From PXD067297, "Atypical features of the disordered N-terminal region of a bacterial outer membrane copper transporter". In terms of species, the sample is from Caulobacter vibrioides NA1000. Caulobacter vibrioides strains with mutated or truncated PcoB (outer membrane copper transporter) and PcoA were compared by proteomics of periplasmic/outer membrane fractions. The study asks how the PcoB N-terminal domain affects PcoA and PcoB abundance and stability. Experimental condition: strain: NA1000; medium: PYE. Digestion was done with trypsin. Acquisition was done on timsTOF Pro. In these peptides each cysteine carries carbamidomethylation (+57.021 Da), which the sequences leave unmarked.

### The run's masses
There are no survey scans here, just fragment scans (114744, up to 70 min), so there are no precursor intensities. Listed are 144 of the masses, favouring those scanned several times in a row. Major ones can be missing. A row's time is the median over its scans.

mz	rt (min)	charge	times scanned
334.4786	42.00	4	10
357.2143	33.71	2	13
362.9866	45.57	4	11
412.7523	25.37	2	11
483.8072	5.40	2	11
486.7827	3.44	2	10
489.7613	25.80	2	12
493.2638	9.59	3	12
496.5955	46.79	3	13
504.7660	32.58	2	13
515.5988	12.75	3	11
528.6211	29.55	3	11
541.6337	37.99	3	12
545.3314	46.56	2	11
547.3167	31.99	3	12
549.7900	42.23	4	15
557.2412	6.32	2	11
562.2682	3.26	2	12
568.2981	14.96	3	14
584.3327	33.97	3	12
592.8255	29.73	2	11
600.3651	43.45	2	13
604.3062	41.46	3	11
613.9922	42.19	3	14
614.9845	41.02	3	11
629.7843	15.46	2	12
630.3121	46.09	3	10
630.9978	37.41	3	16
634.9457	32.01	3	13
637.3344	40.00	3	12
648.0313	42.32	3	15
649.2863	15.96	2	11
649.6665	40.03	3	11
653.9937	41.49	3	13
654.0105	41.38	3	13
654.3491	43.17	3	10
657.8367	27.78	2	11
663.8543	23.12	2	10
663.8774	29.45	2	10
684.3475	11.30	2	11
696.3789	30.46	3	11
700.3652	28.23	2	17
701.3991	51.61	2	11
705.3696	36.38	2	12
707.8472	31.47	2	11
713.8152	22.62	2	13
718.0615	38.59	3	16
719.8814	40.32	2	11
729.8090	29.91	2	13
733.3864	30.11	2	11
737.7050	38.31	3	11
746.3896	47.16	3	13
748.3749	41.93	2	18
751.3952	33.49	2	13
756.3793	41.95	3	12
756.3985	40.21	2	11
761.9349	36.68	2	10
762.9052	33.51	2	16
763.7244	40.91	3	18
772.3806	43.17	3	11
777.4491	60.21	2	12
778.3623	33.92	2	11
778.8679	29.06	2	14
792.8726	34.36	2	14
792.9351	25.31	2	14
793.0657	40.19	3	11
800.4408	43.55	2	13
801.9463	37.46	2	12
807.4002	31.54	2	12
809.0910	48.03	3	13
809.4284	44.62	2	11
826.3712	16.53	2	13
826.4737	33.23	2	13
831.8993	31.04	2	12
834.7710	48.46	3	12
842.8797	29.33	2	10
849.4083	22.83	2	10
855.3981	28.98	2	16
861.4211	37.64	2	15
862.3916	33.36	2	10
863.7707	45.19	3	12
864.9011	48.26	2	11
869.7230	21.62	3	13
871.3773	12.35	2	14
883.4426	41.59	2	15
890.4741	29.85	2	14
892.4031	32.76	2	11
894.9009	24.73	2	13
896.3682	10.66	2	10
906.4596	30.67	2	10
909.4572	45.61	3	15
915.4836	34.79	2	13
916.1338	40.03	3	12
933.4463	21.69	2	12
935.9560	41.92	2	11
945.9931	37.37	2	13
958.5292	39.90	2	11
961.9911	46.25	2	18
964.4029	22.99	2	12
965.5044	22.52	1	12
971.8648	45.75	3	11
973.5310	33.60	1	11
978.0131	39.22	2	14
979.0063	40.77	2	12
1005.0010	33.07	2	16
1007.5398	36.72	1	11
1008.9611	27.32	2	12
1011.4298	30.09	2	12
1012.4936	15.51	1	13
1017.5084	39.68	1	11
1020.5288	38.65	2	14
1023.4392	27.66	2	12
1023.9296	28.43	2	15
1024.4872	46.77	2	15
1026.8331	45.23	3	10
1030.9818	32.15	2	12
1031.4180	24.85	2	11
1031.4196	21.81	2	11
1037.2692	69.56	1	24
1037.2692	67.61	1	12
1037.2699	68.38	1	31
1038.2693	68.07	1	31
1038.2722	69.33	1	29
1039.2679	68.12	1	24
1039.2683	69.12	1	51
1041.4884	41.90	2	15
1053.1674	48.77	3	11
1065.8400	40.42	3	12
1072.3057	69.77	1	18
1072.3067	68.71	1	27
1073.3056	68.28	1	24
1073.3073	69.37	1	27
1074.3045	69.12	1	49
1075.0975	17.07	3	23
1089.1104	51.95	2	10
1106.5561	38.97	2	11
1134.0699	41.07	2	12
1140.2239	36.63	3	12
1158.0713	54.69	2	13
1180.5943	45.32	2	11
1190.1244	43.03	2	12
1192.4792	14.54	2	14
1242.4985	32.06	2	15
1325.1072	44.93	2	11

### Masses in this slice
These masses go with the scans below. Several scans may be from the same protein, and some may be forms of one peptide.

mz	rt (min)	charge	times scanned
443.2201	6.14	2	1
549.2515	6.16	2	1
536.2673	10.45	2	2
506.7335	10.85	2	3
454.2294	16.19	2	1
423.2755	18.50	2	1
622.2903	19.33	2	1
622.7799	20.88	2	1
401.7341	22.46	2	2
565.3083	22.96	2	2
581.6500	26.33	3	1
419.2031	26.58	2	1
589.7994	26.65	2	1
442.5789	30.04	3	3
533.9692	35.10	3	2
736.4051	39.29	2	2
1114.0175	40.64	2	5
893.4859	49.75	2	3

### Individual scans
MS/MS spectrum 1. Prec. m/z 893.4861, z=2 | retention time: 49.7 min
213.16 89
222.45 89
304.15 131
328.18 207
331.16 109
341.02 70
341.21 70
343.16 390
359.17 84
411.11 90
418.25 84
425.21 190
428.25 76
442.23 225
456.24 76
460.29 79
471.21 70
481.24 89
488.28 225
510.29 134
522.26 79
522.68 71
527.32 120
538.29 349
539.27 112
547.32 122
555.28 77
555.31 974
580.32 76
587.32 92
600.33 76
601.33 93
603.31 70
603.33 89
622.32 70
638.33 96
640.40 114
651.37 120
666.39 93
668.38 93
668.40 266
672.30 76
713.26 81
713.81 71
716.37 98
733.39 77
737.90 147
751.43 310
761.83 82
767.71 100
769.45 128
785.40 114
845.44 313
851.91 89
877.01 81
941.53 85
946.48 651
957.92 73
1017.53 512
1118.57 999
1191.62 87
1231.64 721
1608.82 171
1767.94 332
Leading candidate: VIDNLLTATEIDALER, 99%
Source protein: GntR-family transcriptional regulator (CCNA_01037, A0A0H3C702)
Labelled peaks: y4 (488.28) | y5 +D (603.31) | y7 +EI (845.44) | y8 +T (946.48) | y9 +A (1017.53) | y10 +T (1118.57) | y11 +L (1231.64) | b2 +VI (213.16) | b3 +D (328.18) | b4 +N (442.23) | b5 +L (555.31) | b6 +L (668.40) | b7 +T (769.45) | b9 +AT (941.53) | b4-NH3 (425.21) | b5-NH3 (538.29) | b6-NH3 (651.37) | b7-H2O (751.43) | a5 (527.32) | a6 (640.40) | internal IDNL (456.24)

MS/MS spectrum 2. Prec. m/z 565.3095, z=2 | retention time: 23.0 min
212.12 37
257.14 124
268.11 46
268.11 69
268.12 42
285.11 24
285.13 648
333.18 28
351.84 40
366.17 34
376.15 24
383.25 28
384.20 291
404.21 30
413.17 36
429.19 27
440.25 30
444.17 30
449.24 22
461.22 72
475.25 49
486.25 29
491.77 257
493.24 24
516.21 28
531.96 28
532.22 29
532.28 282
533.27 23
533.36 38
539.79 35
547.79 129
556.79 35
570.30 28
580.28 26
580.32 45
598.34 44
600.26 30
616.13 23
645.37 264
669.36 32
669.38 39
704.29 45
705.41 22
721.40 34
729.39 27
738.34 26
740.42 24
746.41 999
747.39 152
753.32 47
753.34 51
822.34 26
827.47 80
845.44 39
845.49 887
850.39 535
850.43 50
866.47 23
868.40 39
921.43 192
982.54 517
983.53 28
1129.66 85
Leading candidate: FHVTIAQASR, 99%
Source protein: GntR-family transcriptional regulator (CCNA_01037, A0A0H3C702)
Labelled peaks: y3 +ASR (333.18) | y5 +AQ (532.28) | y6 +I (645.37) | y7 +T (746.41) | y8 +V (845.49) | y9 +H (982.54) | y9²⁺ (491.77) | b2 +FH (285.13) | b3 +V (384.20) | b5 +TI (598.34) | b6 +A (669.36) | y7-NH3 (729.39) | y8-H2O (827.47) | b5-H2O (580.32) | a2 (257.14) | precursor-NH3²⁺ (556.79)

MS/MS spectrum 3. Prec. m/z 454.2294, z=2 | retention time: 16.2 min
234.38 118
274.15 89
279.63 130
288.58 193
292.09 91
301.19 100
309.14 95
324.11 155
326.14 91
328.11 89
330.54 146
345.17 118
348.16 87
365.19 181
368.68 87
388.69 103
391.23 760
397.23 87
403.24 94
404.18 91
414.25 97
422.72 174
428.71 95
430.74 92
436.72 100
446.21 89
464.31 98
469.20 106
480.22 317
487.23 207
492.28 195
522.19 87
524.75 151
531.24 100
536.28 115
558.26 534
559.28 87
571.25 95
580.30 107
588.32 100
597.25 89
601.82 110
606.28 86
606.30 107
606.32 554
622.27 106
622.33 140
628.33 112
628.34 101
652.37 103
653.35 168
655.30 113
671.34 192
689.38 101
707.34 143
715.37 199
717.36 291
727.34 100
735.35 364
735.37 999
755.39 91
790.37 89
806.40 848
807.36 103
Leading candidate: TAENTPFK, 99%
Source protein: Xaa-pro dipeptidyl-peptidase (CCNA_02237, A0A0H3CBJ5)
Labelled peaks: y3 +PFK (391.23) | y4 +T (492.28) | y5 +N (606.32) | y6 +E (735.37) | y7 +A (806.40) | y5-H2O (588.32) | y6-H2O (717.36) | b6-NH3 (597.25)

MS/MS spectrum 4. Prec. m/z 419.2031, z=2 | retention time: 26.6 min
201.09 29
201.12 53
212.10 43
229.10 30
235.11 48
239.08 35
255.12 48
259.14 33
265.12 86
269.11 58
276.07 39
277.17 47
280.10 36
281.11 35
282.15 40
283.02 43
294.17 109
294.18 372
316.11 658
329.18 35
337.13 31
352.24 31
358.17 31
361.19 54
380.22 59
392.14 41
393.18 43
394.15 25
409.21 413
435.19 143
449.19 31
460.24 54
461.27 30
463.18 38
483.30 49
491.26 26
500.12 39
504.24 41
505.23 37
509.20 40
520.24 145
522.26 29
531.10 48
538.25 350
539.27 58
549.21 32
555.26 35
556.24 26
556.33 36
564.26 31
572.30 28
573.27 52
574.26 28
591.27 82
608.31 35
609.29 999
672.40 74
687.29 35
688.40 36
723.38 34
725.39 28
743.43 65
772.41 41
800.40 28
Leading candidate: DLAEDFK, 90%
Source protein: GntR-family transcriptional regulator (CCNA_01037, A0A0H3C702)
Labelled peaks: y2 +FK (294.18) | y3 +D (409.21) | y4 +E (538.25) | y5 +A (609.29) | y4-H2O (520.24) | y5-H2O (591.27) | a2 (201.12) | internal AE (201.09) | internal AED (316.11) | internal EDF (392.14) | internal AEDF (463.18)

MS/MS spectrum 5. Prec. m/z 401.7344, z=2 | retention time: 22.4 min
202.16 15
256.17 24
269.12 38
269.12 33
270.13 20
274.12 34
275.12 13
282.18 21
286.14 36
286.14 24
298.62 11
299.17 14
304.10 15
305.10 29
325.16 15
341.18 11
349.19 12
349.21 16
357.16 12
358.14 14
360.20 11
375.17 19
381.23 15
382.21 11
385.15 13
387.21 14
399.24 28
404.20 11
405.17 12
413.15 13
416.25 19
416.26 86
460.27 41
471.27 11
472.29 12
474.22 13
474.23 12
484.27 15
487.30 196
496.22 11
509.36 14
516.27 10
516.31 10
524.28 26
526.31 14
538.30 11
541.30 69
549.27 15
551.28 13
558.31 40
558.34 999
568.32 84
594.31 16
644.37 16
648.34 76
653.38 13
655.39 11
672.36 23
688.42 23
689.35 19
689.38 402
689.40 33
Leading candidate: LMAALQR, 99%
Source protein: Xaa-pro dipeptidyl-peptidase (CCNA_02237, A0A0H3CBJ5)
Labelled peaks: y3 +LQR (416.26) | y4 +A (487.30) | y5 +A (558.34) | y6 +M (689.38) | internal AAL (256.17)

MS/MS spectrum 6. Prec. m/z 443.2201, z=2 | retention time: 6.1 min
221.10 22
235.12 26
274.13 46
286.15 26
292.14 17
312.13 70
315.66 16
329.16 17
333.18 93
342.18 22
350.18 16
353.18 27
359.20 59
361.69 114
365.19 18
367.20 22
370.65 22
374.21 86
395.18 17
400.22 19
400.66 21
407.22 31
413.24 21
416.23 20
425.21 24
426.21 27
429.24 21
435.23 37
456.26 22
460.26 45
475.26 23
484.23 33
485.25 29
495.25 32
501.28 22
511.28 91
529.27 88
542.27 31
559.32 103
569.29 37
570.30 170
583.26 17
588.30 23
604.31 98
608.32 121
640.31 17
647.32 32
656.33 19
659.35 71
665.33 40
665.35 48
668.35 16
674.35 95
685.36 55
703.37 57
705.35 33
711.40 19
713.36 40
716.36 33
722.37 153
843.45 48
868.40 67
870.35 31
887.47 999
Leading candidate: YGGPHAQR, 99%
Source protein: Xaa-pro dipeptidyl-peptidase (CCNA_02237, A0A0H3CBJ5)
Labelled peaks: y3 +AQR (374.21) | y4 +H (511.28) | y5 +P (608.32) | y6 +G (665.35) | y6²⁺ (333.18) | y7 +G (722.37) | y7²⁺ (361.69) | b2 +YG (221.10) | b6 (583.26) | b6²⁺ (292.14) | y2-NH3 (286.15) | y7-NH3 (705.35) | y7-NH3²⁺ (353.18)

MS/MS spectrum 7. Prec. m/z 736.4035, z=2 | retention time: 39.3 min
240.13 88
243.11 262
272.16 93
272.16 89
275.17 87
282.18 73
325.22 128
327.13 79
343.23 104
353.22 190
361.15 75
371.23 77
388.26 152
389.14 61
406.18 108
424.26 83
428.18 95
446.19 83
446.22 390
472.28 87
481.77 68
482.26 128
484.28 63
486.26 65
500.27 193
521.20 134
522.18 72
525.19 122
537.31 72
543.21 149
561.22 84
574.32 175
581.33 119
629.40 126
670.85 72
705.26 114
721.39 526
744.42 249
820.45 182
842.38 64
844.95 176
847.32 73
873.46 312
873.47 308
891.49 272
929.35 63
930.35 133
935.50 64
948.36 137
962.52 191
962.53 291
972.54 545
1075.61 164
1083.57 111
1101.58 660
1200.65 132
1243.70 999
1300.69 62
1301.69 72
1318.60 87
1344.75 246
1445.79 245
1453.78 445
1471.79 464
Leading candidate: LGTVEVEDQLLGAK, 99%
Source protein: Xaa-pro dipeptidyl-peptidase (CCNA_02237, A0A0H3CBJ5)
Labelled peaks: y3 +GAK (275.17) | y4 +L (388.26) | y6 +QL (629.40) | y7 +D (744.42) | y8 +E (873.47) | y9 +V (972.54) | y10 +E (1101.58) | y11 +V (1200.65) | y12 +T (1301.69) | b3 +LGT (272.16) | b4 +V (371.23) | b5 +E (500.27) | y10-H2O (1083.57) | y13-H2O²⁺ (670.85) | b4-H2O (353.22) | b5-H2O (482.26) | b6-H2O (581.33) | a4 (343.23) | a5 (472.28) | precursor (1471.79)
Likely interfering peptide: NGAYDGDATTPALAAVFKPSDK/3 at m/z 737.03, with b3 (243.11) | b4 (406.18) | y4 (446.22) | b5 (521.20) | y5 (574.32) | y6 (721.39) | y7 (820.45) | y8 (891.49) | y9 (962.53) | y10 (1075.61) | y12 (1243.70) | b14 (1318.60) | y13 (1344.75) | y14 (1445.79)

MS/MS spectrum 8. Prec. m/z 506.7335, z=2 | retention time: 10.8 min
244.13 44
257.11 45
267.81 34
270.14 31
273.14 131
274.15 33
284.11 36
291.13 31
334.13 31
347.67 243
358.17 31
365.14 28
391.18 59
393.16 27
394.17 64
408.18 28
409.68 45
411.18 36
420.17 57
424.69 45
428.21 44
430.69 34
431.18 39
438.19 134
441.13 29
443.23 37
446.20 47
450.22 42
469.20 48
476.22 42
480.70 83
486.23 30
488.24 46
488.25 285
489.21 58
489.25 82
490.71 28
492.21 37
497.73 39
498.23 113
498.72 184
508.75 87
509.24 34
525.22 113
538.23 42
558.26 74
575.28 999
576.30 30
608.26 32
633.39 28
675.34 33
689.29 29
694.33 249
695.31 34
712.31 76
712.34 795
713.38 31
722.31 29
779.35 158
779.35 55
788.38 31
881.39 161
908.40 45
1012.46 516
Leading candidate: NWHSPSER, 90%
Source protein: Xaa-pro dipeptidyl-peptidase (CCNA_02237, A0A0H3CBJ5)
Labelled peaks: y4 (488.25) | y5 +S (575.28) | y6 +H (712.34) | b3 +NWH (438.19) | b4 +S (525.22) | y5-NH3 (558.26) | y6-H2O (694.33) | y6-NH3 (695.31) | y6-H2O²⁺ (347.67) | y7-NH3 (881.39) | b3-H2O (420.17) | a2 (273.14) | precursor-H2O²⁺ (497.73) | precursor-NH3²⁺ (498.23) | precursor (1012.46) | internal WHS (411.18)

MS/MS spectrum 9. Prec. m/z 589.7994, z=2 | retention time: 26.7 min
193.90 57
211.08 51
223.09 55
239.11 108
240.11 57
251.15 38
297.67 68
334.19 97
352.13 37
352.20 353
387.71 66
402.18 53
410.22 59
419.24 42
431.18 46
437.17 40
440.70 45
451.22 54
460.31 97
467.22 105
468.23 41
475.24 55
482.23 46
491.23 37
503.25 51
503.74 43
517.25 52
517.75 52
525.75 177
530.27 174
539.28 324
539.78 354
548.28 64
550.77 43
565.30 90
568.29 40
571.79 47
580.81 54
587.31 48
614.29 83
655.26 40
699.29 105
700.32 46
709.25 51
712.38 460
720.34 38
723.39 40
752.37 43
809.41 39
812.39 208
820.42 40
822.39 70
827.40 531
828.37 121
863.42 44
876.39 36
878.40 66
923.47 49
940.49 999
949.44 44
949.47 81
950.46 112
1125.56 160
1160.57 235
Leading candidate: THLDFFDRK, 99%
Source protein: Xaa-pro dipeptidyl-peptidase (CCNA_02237, A0A0H3CBJ5)
Labelled peaks: y4 (565.30) | y5 +F (712.38) | y6 +D (827.40) | y7 +L (940.49) | y8²⁺ +H (539.28) | b2 +TH (239.11) | b3 +L (352.20) | b4 +D (467.22) | b5 +F (614.29) | b7 +FD (876.39) | y4-NH3 (548.28) | y7-NH3 (923.47) | y8-H2O²⁺ (530.27) | b3-H2O (334.19)

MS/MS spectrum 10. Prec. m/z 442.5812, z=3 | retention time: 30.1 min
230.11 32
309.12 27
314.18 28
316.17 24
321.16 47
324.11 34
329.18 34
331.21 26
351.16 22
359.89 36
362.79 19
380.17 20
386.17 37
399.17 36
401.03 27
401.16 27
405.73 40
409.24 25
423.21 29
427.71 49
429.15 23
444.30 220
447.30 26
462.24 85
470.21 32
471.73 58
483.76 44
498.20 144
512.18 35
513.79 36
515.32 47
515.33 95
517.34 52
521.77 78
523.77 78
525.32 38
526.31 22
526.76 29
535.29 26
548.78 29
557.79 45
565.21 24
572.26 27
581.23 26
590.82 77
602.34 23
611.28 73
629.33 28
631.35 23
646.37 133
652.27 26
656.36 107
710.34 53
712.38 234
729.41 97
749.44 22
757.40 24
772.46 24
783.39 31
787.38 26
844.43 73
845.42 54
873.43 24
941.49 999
Leading candidate: no confident match

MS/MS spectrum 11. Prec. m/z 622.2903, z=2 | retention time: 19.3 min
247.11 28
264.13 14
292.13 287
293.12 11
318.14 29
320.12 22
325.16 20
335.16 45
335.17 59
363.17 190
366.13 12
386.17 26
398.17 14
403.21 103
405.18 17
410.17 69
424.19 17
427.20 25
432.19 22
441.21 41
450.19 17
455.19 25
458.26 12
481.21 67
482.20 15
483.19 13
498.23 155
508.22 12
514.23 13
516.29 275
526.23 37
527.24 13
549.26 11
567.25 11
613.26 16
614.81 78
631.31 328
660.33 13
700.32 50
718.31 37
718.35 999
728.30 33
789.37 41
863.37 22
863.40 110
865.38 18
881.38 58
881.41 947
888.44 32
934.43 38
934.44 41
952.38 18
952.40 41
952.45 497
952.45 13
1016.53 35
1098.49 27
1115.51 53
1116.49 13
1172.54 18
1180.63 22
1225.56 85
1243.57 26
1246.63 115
Leading candidate: AGYAYSDINNR, 99%
Source protein: Xaa-pro dipeptidyl-peptidase (CCNA_02237, A0A0H3CBJ5)
Labelled peaks: y3 +NNR (403.21) | y4 +I (516.29) | y5 +D (631.31) | y6 +S (718.35) | y7 +Y (881.41) | y7²⁺ (441.21) | y8 +A (952.45) | y9 +Y (1115.51) | y10 +G (1172.54) | b3 +AGY (292.13) | b4 +A (363.17) | b5 +Y (526.23) | b6 +S (613.26) | b7 +D (728.30) | y3-NH3 (386.17) | y7-H2O (863.40) | y8-H2O (934.44) | y9-NH3 (1098.49) | y9-H2O²⁺ (549.26) | b5-H2O (508.22) | a3 (264.13) | a4 (335.17) | a5 (498.23) | precursor (1243.57) | internal YSD (366.13) | internal YAY (398.17) | internal GYAY (455.19)

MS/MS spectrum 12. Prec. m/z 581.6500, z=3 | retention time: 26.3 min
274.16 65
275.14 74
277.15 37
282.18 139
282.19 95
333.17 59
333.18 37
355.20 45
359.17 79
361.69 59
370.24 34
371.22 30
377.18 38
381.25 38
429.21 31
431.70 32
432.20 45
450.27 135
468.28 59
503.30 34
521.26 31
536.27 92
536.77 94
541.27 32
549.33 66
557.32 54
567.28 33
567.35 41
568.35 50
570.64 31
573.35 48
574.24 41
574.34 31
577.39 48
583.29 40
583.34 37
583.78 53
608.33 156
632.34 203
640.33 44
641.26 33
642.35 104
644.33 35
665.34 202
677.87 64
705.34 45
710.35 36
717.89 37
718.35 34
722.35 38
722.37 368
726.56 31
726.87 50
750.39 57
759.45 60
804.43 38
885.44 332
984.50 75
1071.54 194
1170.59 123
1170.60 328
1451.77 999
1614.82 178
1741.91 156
Against scan 6, this peptide measures about 857.50 Da heavier. Shared peaks include that scan's y5, y6, y6²⁺, y7 and y7²⁺.
Leading candidate: KYPAIVSVYGGPHAQR, 99%
Source protein: Xaa-pro dipeptidyl-peptidase (CCNA_02237, A0A0H3CBJ5)
Labelled peaks: y5 (608.33) | y6 +G (665.34) | y6²⁺ (333.18) | y7 +G (722.37) | y7²⁺ (361.69) | y8 +Y (885.44) | y9 +V (984.50) | y10 +S (1071.54) | y10²⁺ (536.27) | y11 +V (1170.60) | y12²⁺ +I (642.35) | y13²⁺ +A (677.87) | y14 +P (1451.77) | b5 (573.35) | b7 +VS (759.45) | y7-NH3 (705.34) | y14-NH3²⁺ (717.89) | b2-H2O (274.16) | b2-NH3 (275.14) | b7-H2O²⁺ (371.22) | internal VYGG (377.18) | internal PAIV (381.25) | internal PAIVS (468.28) | internal PAIVSV (567.35) | y10²⁺ M+1 (536.77)

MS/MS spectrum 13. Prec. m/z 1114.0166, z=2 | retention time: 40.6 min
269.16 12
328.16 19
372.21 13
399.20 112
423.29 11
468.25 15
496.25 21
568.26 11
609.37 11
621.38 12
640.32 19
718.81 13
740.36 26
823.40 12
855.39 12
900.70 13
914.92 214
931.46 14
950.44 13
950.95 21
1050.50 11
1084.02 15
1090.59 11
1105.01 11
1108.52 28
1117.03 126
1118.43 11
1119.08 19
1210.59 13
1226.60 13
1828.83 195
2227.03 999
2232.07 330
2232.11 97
Leading candidate: AGAAGAPPTEWSLYDTAYTER, 90%
Source protein: Xaa-pro dipeptidyl-peptidase (CCNA_02237, A0A0H3CBJ5)
Labelled peaks: y6 (740.36) | y7 +D (855.39) | y15 (1828.83) | y15²⁺ (914.92) | y16²⁺ +A (950.44) | b5 (328.16) | b6 +A (399.20) | b7 +P (496.25) | b10 +PTE (823.40) | precursor-H2O²⁺ (1105.01) | precursor (2227.03) | y16²⁺ M+1 (950.95)

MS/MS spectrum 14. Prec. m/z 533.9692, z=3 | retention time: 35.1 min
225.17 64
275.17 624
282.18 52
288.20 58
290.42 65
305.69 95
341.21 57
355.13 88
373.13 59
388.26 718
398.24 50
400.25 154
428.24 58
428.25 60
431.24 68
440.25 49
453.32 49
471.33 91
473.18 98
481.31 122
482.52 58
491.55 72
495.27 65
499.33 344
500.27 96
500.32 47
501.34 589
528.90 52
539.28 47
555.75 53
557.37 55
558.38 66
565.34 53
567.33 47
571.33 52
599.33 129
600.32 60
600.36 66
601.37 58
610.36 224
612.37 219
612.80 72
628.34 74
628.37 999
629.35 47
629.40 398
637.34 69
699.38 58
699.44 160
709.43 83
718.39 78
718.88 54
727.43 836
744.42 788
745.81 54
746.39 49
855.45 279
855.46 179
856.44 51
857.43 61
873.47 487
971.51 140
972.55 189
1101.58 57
Relative to scan 7, this peptide measures about 128.09 Da heavier. Recurring here: that scan's y3, y4, y6, y7, y8, y9 and y10. Moved by the same mass: that scan's b3 to 400.25 (b4 here), b4 to 499.33 (b5 here), b5 to 628.37 (b6 here).
Leading candidate: KLGTVEVEDQLLGAK, 99%
Source protein: Xaa-pro dipeptidyl-peptidase (CCNA_02237, A0A0H3CBJ5)
Labelled peaks: y3 +GAK (275.17) | y4 +L (388.26) | y5 +L (501.34) | y6 +Q (629.40) | y7 +D (744.42) | y8 +E (873.47) | y9 +V (972.55) | y10 +E (1101.58) | b4 (400.25) | b5 +V (499.33) | b6 +E (628.37) | b7 +V (727.43) | b9 +ED (971.51) | y6-NH3 (612.37) | y8-H2O (855.45) | y8-NH3 (856.44) | y8-H2O²⁺ (428.24) | b3-NH3 (282.18) | b5-H2O (481.31) | b6-H2O (610.36) | b6-H2O²⁺ (305.69) | b7-H2O (709.43) | b14-H2O²⁺ (718.39) | b14-NH3²⁺ (718.88) | a5 (471.33) | a7 (699.44)

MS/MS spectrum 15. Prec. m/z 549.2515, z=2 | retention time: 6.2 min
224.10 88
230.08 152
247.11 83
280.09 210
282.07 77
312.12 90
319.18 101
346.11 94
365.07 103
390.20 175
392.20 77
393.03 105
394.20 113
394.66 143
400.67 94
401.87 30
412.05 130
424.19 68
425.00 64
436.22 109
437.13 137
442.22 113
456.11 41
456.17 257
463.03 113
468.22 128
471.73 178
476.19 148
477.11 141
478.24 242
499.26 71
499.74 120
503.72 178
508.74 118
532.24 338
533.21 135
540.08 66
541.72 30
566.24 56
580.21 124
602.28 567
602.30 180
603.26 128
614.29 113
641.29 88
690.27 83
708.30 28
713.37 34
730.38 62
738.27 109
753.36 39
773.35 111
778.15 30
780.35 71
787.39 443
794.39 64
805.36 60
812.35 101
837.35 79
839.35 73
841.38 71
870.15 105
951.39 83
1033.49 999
Leading candidate: YM(+15.99)GKPDENK, 99%
Source protein: Xaa-pro dipeptidyl-peptidase (CCNA_02237, A0A0H3CBJ5)
Labelled peaks: y3 +ENK (390.20) | y5 +PD (602.28) | y6 +K (730.38) | y7²⁺ +G (394.20) | b6 (708.30) | b7 +E (837.35) | b8 +N (951.39) | b8²⁺ (476.19) | b2-CH4SO (247.11) | b7-CH4SO (773.35)

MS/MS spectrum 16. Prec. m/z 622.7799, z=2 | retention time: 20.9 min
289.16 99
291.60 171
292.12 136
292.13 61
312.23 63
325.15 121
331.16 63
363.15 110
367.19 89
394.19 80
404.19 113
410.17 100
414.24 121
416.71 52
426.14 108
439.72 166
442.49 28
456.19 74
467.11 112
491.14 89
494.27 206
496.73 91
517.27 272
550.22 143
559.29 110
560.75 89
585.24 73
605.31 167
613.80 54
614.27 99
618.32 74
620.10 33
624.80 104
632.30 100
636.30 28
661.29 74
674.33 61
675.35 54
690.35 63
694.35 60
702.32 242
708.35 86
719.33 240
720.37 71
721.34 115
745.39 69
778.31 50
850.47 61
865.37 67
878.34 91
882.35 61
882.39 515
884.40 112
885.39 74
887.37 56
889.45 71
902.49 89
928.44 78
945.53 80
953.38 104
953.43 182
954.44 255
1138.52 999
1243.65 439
Compared with scan 11, this peptide measures about 0.98 Da heavier. The peaks in common include scan 11's b3. Shifted by that mass: scan 11's y3 to 404.19, y4 to 517.27, y5 to 632.30, y6 to 719.33, y7 to 882.39.
Leading candidate: AGYAYSDIN(+0.98)NR, 80%; else AGYAYSDINN(+0.98)R, 20%
The fragments leave the site open.
Source protein: Xaa-pro dipeptidyl-peptidase (CCNA_02237, A0A0H3CBJ5)
Labelled peaks under the best match: y2 +NR (289.16) | y3 +N(+0.98) (404.19) | y4 +I (517.27) | y5 +D (632.30) | y6 +S (719.33) | y7 +Y (882.39) | y8 +A (953.43) | b3 +AGY (292.13) | y7-NH3 (865.37) | precursor-NH3²⁺ (614.27)

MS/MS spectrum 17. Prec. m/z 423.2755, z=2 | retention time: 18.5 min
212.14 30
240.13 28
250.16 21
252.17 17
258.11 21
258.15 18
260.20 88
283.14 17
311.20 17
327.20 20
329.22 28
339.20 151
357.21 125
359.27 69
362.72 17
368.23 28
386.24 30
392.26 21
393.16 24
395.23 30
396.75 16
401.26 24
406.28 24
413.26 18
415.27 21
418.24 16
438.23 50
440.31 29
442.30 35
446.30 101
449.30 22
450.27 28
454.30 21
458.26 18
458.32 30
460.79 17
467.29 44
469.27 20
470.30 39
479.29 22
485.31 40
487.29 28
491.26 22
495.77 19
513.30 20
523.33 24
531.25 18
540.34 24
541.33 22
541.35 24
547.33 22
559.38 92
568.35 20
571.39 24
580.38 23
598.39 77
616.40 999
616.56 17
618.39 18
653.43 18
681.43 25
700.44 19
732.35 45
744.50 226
Leading candidate: TKGLSVLK, 99%
Source protein: Xaa-pro dipeptidyl-peptidase (CCNA_02237, A0A0H3CBJ5)
Labelled peaks: y2 +LK (260.20) | y3 +V (359.27) | y4 +S (446.30) | y5 +L (559.38) | y6 +G (616.40) | y7 +K (744.50) | b5 (487.29) | y6-H2O (598.39) | b2-H2O (212.14) | b5-H2O (469.27) | b7-H2O (681.43) | internal GLSV (357.21) | internal KGLS (386.24)

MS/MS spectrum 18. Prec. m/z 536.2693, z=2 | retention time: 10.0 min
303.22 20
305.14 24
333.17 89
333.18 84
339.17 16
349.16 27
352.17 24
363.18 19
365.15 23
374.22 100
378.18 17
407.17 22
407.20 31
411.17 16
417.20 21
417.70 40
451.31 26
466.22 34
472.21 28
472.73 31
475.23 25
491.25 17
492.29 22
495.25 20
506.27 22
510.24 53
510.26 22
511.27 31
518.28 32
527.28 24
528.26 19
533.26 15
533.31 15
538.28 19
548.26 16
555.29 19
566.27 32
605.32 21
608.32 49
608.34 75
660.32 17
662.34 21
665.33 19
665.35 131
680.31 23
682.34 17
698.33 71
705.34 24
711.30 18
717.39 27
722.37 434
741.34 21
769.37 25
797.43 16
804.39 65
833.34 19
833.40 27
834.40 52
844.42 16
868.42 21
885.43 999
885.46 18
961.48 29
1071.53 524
Against scan 6, this peptide measures about 186.10 Da heavier. Recurring here: that scan's y3, y4, y5, y6, y6²⁺ and y7. Moved by the same mass: scan 6's b2 to 407.20 (b4 here), b6 to 769.37 (b8 here).
Leading candidate: SVYGGPHAQR, 99%
Source protein: Xaa-pro dipeptidyl-peptidase (CCNA_02237, A0A0H3CBJ5)
Labelled peaks: y3 +AQR (374.22) | y4 +H (511.27) | y5 +P (608.34) | y6 +G (665.35) | y6²⁺ (333.18) | y7 +G (722.37) | y8 +Y (885.43) | b4 (407.20) | b7 +GPH (698.33) | b8 +A (769.37) | y7-NH3 (705.34) | y8-NH3 (868.42) | b7-H2O (680.31) | precursor (1071.53) | internal GPHA (363.18)

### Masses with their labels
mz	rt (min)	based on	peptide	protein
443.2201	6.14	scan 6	YGGPHAQR	Xaa-pro dipeptidyl-peptidase (A0A0H3CBJ5)
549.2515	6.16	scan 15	YM(+15.99)GKPDENK	Xaa-pro dipeptidyl-peptidase (A0A0H3CBJ5)
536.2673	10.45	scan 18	SVYGGPHAQR	Xaa-pro dipeptidyl-peptidase (A0A0H3CBJ5)
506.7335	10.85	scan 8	NWHSPSER	Xaa-pro dipeptidyl-peptidase (A0A0H3CBJ5)
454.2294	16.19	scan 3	TAENTPFK	Xaa-pro dipeptidyl-peptidase (A0A0H3CBJ5)
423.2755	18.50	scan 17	TKGLSVLK	Xaa-pro dipeptidyl-peptidase (A0A0H3CBJ5)
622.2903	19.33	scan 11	AGYAYSDINNR	Xaa-pro dipeptidyl-peptidase (A0A0H3CBJ5)
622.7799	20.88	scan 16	AGYAYSDIN(+0.98)NR (site uncertain)	Xaa-pro dipeptidyl-peptidase (A0A0H3CBJ5)
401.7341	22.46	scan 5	LMAALQR	Xaa-pro dipeptidyl-peptidase (A0A0H3CBJ5)
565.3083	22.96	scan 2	FHVTIAQASR	GntR-family transcriptional regulator (A0A0H3C702)
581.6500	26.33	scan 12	KYPAIVSVYGGPHAQR	Xaa-pro dipeptidyl-peptidase (A0A0H3CBJ5)
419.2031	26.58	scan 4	DLAEDFK	GntR-family transcriptional regulator (A0A0H3C702)
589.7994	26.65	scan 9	THLDFFDRK	Xaa-pro dipeptidyl-peptidase (A0A0H3CBJ5)
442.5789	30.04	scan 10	unknown	-
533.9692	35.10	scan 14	KLGTVEVEDQLLGAK	Xaa-pro dipeptidyl-peptidase (A0A0H3CBJ5)
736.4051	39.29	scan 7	LGTVEVEDQLLGAK	Xaa-pro dipeptidyl-peptidase (A0A0H3CBJ5)
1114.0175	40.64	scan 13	AGAAGAPPTEWSLYDTAYTER	Xaa-pro dipeptidyl-peptidase (A0A0H3CBJ5)
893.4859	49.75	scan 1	VIDNLLTATEIDALER	GntR-family transcriptional regulator (A0A0H3C702)

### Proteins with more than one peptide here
- Scans 1, 2 and 4: 3 peptides of GntR-family transcriptional regulator (CCNA_01037, A0A0H3C702). These scans cover residues 39-45, 145-154 and 220-235 of its 253 residues.
- Scans 3, 5, 6, 7, 8, 9, 11, 12, 13, 14, 15, 16, 17 and 18: 13 peptides of Xaa-pro dipeptidyl-peptidase (CCNA_02237, A0A0H3CBJ5). These scans cover residues 513-528, 532-539, 570-584, 614-662, 690-696 and 718-734 of its 738 residues.